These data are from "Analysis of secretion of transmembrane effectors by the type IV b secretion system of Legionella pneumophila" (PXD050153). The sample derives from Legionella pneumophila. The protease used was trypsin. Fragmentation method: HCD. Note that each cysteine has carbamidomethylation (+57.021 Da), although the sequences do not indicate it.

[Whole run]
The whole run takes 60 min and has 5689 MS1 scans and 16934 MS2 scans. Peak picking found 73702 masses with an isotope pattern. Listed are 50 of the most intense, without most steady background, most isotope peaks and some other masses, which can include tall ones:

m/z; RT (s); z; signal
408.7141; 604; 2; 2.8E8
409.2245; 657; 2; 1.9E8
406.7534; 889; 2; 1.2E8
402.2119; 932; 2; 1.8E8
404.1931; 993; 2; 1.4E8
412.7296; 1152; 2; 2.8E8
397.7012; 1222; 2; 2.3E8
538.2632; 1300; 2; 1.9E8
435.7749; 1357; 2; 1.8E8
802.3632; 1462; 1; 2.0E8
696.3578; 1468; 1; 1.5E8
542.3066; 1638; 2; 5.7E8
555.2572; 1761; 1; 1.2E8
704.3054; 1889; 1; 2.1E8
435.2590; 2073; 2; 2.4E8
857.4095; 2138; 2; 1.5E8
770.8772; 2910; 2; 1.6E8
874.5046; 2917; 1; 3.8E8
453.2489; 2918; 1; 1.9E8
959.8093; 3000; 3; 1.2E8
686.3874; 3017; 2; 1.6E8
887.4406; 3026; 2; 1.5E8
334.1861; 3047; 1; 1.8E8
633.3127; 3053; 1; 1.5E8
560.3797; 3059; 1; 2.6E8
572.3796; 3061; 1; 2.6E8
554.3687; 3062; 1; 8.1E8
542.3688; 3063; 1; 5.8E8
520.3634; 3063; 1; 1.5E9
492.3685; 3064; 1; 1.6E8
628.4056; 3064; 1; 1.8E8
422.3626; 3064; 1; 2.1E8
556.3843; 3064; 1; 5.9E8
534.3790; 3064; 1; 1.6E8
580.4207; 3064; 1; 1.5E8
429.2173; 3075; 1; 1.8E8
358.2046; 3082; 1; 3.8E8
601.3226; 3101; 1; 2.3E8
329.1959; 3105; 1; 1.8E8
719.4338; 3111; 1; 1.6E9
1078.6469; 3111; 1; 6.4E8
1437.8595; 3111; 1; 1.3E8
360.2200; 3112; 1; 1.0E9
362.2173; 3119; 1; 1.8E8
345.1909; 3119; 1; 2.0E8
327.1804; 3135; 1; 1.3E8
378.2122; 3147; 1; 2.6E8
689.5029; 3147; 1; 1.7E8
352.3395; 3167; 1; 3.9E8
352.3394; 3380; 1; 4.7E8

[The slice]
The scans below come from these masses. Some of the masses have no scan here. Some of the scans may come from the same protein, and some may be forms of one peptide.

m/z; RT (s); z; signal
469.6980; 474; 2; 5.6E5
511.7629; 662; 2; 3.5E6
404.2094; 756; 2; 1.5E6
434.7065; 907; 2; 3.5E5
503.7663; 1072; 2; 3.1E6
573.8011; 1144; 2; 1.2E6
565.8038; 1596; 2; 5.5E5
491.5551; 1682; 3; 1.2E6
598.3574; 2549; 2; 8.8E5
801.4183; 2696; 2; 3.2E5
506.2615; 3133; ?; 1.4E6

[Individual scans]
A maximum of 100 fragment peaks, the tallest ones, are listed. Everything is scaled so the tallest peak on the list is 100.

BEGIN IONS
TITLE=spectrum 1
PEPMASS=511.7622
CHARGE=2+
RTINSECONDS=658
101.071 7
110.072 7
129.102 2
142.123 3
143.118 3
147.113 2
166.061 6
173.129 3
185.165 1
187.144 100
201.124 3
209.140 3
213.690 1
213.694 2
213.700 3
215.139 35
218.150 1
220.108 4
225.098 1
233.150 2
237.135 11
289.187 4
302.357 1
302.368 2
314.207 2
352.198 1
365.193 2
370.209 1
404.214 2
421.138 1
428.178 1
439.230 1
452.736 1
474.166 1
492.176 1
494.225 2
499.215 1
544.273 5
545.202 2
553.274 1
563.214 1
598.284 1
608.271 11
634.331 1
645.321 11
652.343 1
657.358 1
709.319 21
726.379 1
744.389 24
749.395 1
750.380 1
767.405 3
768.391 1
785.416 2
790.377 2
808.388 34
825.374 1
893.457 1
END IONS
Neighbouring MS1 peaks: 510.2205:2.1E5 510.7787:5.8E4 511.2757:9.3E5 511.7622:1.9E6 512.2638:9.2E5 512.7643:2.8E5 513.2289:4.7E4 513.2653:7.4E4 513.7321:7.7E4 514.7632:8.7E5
Labelled peaks: 147.113 (y1 +K), 218.150 (y2 +A), 289.187 (y3 +A), 404.214 (y4 +D), 608.271 (y6 +GM(+15.99)), 709.319 (y7 +T), 808.388 (y8 +V), 215.139 (b2 +TI), 314.207 (b3 +V), 129.102 (y1-H2O), 201.124 (y2-NH3), 544.273 (y6-CH4SO), 645.321 (y7-CH4SO), 744.389 (y8-CH4SO), 790.377 (y8-H2O), 187.144 (a2), 421.138 (internal-TGM(+15.99)D)
Call: TIVTGM(+15.99)DAAK [0.99]

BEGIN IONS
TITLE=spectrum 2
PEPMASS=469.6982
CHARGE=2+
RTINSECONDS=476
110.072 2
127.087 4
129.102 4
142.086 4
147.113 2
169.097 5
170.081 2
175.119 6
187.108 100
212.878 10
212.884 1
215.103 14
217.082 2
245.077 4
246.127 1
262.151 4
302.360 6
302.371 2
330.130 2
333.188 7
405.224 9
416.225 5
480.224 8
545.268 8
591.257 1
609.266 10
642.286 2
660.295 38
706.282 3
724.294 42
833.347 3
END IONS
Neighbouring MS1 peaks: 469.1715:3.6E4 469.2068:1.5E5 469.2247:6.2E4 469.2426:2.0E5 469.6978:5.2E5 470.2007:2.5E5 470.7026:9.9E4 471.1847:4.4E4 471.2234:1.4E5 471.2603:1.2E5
Labelled peaks: 175.119 (y1 +R), 262.151 (y2 +S), 333.188 (y3 +A), 480.224 (y4 +M(+15.99)), 609.266 (y5 +E), 724.294 (y6 +D), 215.103 (b2 +DV), 330.130 (b3 +D), 416.225 (y4-CH4SO), 545.268 (y5-CH4SO), 591.257 (y5-H2O), 660.295 (y6-CH4SO), 706.282 (y6-H2O), 187.108 (a2), 217.082 (internal-DE-CO), 245.077 (internal-DE)
Call: DVDEM(+15.99)ASR [0.99]

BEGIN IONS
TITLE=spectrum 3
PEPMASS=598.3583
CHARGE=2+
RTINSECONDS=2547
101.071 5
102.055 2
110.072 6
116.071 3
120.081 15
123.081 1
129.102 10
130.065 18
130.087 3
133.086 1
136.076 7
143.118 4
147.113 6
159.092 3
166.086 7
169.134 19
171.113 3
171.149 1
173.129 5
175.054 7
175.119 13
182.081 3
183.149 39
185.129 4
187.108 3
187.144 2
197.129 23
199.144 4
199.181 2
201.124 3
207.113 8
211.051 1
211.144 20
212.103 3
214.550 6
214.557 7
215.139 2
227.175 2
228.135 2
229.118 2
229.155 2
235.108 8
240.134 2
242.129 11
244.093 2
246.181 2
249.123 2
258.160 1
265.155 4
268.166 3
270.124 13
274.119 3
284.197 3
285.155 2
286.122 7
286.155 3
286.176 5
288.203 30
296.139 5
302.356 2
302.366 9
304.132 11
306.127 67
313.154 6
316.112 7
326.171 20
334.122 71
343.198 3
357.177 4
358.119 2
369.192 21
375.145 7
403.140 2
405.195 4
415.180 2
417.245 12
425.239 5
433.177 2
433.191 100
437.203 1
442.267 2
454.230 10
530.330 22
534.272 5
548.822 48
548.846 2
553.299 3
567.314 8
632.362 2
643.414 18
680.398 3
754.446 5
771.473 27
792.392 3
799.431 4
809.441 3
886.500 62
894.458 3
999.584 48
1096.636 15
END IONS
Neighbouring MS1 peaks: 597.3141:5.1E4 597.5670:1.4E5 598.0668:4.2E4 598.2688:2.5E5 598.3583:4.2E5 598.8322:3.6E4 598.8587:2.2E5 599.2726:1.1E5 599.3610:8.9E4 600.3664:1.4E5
Labelled peaks: 175.119 (y1 +R), 288.203 (y2 +L), 417.245 (y3 +E), 530.330 (y4 +I), 643.414 (y5 +L), 771.473 (y6 +Q), 886.500 (y7 +D), 999.584 (y8 +L), 1096.636 (y9 +P), 548.822 (y9^2), 197.129 (b2 +VP), 425.239 (b4 +LD), 553.299 (b5 +Q), 754.446 (y6-NH3), 169.134 (a2), 326.171 (internal-PLD), 357.177 (internal-LDQ), 454.230 (internal-PLDQ), 567.314 (internal-PLDQL), 680.398 (internal-PLDQLI), 101.071 (imm Q), 102.055 (imm E)
Call: VPLDQLIELR [0.99]

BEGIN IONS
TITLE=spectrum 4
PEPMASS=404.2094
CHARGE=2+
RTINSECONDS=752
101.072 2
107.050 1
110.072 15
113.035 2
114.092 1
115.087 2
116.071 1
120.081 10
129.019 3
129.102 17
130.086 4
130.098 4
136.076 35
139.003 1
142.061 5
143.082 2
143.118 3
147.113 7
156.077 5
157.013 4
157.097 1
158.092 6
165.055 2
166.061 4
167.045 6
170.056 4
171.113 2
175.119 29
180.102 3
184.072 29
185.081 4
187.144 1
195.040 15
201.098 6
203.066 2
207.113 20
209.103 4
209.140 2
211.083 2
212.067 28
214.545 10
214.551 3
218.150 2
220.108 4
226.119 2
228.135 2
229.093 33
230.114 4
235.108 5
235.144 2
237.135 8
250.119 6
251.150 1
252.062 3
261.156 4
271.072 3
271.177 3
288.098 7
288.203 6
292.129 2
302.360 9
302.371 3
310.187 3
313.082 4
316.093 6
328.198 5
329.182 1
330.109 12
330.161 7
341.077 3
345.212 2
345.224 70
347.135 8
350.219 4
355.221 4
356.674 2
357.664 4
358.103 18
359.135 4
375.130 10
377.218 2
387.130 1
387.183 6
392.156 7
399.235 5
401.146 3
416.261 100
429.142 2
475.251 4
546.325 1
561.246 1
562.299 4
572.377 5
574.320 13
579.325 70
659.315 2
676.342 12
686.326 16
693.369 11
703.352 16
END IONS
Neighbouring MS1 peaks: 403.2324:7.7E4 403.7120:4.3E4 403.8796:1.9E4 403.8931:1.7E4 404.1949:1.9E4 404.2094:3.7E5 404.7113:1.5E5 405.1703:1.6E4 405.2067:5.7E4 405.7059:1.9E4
Labelled peaks: 175.119 (y1 +R), 288.203 (y2 +I), 345.224 (y3 +G), 416.261 (y4 +A), 579.325 (y5 +Y), 693.369 (y6 +N), 229.093 (b2 +NN), 392.156 (b3 +Y), 158.092 (y1-NH3), 271.177 (y2-NH3), 328.198 (y3-NH3), 399.235 (y4-NH3), 562.299 (y5-NH3), 676.342 (y6-NH3), 211.083 (b2-H2O), 212.067 (b2-NH3), 375.130 (b3-NH3), 201.098 (a2), 143.118 (internal-GI-CO), 171.113 (internal-GI), 207.113 (internal-YA-CO), 235.108 (internal-YA), 292.129 (internal-YAG), 136.076 (imm Y)
Call: NNYAGIR [0.99]

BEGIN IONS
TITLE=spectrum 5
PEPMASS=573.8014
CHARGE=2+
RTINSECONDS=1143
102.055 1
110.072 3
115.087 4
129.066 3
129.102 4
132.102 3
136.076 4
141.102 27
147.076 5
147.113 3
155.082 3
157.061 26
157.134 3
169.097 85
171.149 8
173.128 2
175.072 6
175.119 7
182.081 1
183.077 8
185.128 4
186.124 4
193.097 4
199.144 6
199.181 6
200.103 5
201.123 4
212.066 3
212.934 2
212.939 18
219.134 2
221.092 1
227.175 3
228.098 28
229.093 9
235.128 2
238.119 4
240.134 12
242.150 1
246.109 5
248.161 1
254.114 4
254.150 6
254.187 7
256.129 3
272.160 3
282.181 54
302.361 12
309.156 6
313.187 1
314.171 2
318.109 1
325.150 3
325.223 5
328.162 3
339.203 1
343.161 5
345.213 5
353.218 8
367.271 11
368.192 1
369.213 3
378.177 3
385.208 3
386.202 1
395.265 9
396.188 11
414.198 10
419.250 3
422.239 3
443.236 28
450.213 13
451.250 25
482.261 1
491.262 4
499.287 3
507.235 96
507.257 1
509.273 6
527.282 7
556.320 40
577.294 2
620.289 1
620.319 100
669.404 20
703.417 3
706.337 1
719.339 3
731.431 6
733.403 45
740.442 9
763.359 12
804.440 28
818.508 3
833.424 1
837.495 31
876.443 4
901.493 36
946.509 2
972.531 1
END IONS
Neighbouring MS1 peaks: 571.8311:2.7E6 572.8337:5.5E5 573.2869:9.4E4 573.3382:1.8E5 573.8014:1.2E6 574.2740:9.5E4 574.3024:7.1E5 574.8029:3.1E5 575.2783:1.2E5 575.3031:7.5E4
Labelled peaks: 175.119 (y1 +R), 450.213 (y4 +GM(+15.99)A), 507.235 (y5 +G), 620.319 (y6 +I), 733.403 (y7 +I), 804.440 (y8 +A), 901.493 (y9 +P), 451.250 (y9^2), 972.531 (y10 +A), 175.072 (b2 +SS), 246.109 (b3 +A), 343.161 (b4 +P), 414.198 (b5 +A), 527.282 (b6 +I), 443.236 (y5-CH4SO), 556.320 (y6-CH4SO), 669.404 (y7-CH4SO), 740.442 (y8-CH4SO), 837.495 (y9-CH4SO), 419.250 (y9-CH4SO^2), 157.061 (b2-H2O), 228.098 (b3-H2O), 325.150 (b4-H2O), 396.188 (b5-H2O), 509.273 (b6-H2O), 147.076 (a2), 386.202 (a5), 499.287 (a6), 141.102 (internal-AP-CO), 157.134 (internal-AI-CO), 169.097 (internal-AP), 185.128 (internal-AI), 199.181 (internal-II-CO), 227.175 (internal-II), 238.119 (internal-SAP-H2O), 240.134 (internal-APA), 256.129 (internal-SAP), 282.181 (internal-PAI), 353.218 (internal-APAI), 395.265 (internal-PAII)
Call: SSAPAIIGGM(+15.99)AR [0.99]

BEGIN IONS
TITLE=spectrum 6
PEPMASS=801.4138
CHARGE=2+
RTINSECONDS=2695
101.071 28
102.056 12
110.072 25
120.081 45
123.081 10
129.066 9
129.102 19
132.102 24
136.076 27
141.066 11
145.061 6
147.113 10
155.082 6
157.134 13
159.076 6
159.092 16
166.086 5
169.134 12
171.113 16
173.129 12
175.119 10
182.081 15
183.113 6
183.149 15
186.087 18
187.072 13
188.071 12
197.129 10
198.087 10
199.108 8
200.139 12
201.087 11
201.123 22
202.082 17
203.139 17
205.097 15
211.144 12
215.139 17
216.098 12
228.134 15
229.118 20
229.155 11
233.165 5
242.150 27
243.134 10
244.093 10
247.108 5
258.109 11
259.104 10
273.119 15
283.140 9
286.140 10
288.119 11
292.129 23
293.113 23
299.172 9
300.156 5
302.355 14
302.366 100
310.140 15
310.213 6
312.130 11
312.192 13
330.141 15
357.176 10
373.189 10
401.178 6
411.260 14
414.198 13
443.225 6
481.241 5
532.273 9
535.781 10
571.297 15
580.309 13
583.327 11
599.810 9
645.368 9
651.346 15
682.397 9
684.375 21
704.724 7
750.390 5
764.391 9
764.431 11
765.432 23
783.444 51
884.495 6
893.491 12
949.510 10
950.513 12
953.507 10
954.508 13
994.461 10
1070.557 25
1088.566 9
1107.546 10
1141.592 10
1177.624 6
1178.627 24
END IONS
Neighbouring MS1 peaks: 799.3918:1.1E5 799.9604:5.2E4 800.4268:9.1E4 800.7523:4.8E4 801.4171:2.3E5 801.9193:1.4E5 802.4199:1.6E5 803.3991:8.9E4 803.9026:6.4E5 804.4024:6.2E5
Labelled peaks: 132.102 (y1 +L), 203.139 (y2 +A), 532.273 (y7), 199.108 (b2 +TP), 312.192 (b3 +I), 411.260 (b4 +V), 684.375 (b6 +CI), 783.444 (b7 +V), 884.495 (b8 +T), 1070.557 (b10 +GE), 1141.592 (b11 +A), 242.150 (y3-H2O), 299.172 (y4-H2O), 443.225 (y6-H2O), 765.432 (b7-H2O), 171.113 (a2), 102.056 (imm E)
Call: TPIVCIVTGEAGSGGAL [0.99]

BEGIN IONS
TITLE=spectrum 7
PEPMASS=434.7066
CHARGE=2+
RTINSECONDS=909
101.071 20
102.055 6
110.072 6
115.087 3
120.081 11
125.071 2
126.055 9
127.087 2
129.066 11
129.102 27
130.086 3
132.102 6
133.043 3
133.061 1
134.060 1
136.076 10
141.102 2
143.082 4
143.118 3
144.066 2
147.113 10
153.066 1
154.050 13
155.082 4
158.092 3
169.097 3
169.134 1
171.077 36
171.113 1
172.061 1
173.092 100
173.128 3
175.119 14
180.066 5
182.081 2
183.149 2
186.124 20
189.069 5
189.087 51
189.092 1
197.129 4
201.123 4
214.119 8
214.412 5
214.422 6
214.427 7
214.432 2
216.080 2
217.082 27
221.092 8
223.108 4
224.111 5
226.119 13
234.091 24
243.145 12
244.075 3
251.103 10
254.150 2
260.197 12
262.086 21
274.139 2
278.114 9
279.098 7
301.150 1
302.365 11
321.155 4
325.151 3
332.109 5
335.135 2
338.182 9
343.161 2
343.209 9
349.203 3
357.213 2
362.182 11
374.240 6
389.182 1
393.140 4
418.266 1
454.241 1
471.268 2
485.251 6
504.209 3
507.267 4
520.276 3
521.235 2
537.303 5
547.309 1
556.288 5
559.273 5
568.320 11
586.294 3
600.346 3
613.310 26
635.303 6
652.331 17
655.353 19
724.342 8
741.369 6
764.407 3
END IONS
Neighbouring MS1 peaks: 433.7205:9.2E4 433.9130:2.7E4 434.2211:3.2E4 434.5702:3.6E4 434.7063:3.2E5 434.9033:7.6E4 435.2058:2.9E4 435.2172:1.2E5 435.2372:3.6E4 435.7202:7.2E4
Labelled peaks: 132.102 (y1 +L), 260.197 (y2 +K), 374.240 (y3 +N), 537.303 (y4 +Y), 652.331 (y5 +D), 217.082 (b2 +SE), 332.109 (b3 +D), 357.213 (y3-NH3), 520.276 (y4-NH3), 635.303 (y5-NH3), 189.087 (a2), 102.055 (imm E), 136.076 (imm Y)
Call: SEDYNKL [0.70]

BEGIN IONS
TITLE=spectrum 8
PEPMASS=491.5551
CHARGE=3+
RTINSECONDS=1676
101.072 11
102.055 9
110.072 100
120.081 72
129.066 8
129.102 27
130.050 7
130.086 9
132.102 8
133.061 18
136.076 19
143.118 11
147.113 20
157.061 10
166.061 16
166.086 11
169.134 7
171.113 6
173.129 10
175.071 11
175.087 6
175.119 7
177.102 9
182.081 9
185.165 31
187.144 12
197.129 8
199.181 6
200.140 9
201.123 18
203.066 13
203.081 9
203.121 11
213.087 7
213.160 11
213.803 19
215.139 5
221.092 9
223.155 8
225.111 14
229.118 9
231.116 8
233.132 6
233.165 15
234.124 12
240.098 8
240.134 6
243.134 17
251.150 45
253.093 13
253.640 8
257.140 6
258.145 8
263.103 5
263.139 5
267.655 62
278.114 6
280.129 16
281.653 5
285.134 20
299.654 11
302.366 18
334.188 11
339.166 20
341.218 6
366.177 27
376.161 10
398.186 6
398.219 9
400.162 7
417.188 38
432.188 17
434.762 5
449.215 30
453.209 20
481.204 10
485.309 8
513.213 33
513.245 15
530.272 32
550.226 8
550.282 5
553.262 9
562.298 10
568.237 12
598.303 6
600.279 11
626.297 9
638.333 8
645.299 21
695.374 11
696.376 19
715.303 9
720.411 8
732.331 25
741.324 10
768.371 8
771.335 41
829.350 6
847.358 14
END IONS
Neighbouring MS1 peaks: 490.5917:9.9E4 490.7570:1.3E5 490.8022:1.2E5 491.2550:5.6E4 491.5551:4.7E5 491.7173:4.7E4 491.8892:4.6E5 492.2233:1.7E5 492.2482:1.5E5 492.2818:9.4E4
Labelled peaks: 133.061 (y1 +N), 280.129 (y2 +F), 417.188 (y3 +H), 530.272 (y4 +I), 645.299 (y5 +D), 732.331 (y6 +S), 847.358 (y7 +D), 398.186 (b3 +M(+15.99)LH), 513.213 (b4 +D), 626.297 (b5 +I), 741.324 (b6 +D), 263.103 (y2-NH3), 400.162 (y3-NH3), 513.245 (y4-NH3), 715.303 (y6-NH3), 829.350 (y7-H2O), 197.129 (b2-CH4SO), 334.188 (b3-CH4SO), 449.215 (b4-CH4SO), 562.298 (b5-CH4SO), 233.132 (a2), 598.303 (a5), 366.177 (internal-LHD), 398.219 (internal-IHF), 453.209 (internal-SDIH), 481.204 (internal-HDID), 110.072 (imm H), 120.081 (imm F)
Call: M(+15.99)LHDIDSDIHFN [0.99]

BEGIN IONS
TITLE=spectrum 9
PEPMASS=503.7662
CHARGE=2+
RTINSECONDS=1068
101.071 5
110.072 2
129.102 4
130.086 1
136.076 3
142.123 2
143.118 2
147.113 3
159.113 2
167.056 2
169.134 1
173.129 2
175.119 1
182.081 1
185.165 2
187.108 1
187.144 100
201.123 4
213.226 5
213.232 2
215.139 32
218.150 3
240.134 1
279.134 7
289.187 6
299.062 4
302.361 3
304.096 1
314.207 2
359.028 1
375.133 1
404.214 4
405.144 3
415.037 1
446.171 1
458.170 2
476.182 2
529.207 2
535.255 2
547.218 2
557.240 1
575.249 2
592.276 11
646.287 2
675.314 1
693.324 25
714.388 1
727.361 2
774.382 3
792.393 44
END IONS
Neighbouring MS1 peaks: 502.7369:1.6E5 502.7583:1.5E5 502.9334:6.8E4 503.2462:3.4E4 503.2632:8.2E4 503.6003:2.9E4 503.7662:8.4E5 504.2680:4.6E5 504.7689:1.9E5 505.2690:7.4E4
Compared with scan 1, the neutral mass is about 15.99 Da lighter. Shared peaks include scan 1's b2, b3, y1, y2, y3 and y4. Shifted by that mass: that scan's y6 to 592.276, y7 to 693.324, y8 to 792.393.
Labelled peaks: 147.113 (y1 +K), 218.150 (y2 +A), 289.187 (y3 +A), 404.214 (y4 +D), 535.255 (y5 +M), 592.276 (y6 +G), 693.324 (y7 +T), 792.393 (y8 +V), 215.139 (b2 +TI), 314.207 (b3 +V), 129.102 (y1-H2O), 130.086 (y1-NH3), 201.123 (y2-NH3), 575.249 (y6-NH3), 675.314 (y7-H2O), 774.382 (y8-H2O), 187.144 (a2), 304.096 (internal-GMD), 375.133 (internal-GMDA), 405.144 (internal-TGMD)
Call: TIVTGMDAAK [0.99]

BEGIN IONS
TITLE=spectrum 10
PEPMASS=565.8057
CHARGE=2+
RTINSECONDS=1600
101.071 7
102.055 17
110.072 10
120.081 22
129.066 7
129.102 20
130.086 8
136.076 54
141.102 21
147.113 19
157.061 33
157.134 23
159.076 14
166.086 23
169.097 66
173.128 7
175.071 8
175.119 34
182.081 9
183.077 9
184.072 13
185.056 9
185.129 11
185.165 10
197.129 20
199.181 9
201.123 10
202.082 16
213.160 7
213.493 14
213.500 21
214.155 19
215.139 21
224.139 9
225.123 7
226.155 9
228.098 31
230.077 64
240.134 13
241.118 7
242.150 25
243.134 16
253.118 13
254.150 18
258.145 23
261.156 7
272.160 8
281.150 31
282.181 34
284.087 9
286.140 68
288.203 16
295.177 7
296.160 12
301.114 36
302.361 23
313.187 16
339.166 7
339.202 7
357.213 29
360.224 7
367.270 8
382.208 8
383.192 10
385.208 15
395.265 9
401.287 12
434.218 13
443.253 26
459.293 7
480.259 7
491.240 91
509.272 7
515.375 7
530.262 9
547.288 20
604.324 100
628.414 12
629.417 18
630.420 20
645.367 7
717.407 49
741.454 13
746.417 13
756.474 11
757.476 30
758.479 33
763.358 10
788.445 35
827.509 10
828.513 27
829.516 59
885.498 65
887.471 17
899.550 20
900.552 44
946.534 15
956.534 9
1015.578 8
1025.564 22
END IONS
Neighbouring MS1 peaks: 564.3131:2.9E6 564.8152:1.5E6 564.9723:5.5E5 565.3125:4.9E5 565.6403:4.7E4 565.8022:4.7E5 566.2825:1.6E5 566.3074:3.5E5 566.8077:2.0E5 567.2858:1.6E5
Compared with scan 5, this peptide measures about 15.99 Da lighter. Shared peaks include that scan's b2 and y1. Shifted by that mass: scan 5's y4 to 434.218, y5 to 491.240, y6 to 604.324, y7 to 717.407, y8 to 788.445.
Labelled peaks: 175.119 (y1 +R), 434.218 (y4 +GMA), 491.240 (y5 +G), 604.324 (y6 +I), 717.407 (y7 +I), 788.445 (y8 +A), 885.498 (y9 +P), 443.253 (y9^2), 956.534 (y10 +A), 175.071 (b2 +SS), 1025.564 (y11-H2O), 157.061 (b2-H2O), 228.098 (b3-H2O), 509.272 (b6-H2O), 240.134 (internal-APA), 282.181 (internal-PAI), 395.265 (internal-PAII)
Call: SSAPAIIGGMAR [0.99]

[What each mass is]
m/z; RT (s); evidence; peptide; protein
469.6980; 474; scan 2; DVDEM(+15.99)ASR; accA
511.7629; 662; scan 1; TIVTGM(+15.99)DAAK; ATP-grasp domain-containing protein (A0AAN5PKL7)
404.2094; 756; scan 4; NNYAGIR; ATP-grasp domain-containing protein (A0AAN5PKL7)
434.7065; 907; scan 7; SEDYNKL (uncertain); ATP-grasp domain-containing protein (A0AAN5PKL7), if the peptide is right
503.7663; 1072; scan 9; TIVTGMDAAK; ATP-grasp domain-containing protein (A0AAN5PKL7)
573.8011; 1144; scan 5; SSAPAIIGGM(+15.99)AR; accA
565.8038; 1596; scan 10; SSAPAIIGGMAR; accA
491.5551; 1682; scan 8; M(+15.99)LHDIDSDIHFN; ATP-grasp domain-containing protein (A0AAN5PKL7)
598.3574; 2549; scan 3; VPLDQLIELR; accA
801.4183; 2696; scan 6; TPIVCIVTGEAGSGGAL; accA
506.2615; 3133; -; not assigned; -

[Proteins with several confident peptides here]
- Scans 1, 4, 8 and 9: 3 peptides of ATP-grasp domain-containing protein (JBJ86_11905, A0AAN5PKL7). These scans cover residues 396-402, 413-422 and 465-476 of its 476 residues. Scan 7 may belong here too.
- Scans 2, 3, 5, 6 and 10: 4 peptides of Acetyl-coenzyme A carboxylase carboxyl transferase subunit alpha (accA, Q5ZXE6). These scans cover residues 93-104, 190-206, 275-282 and 297-306 of its 317 residues.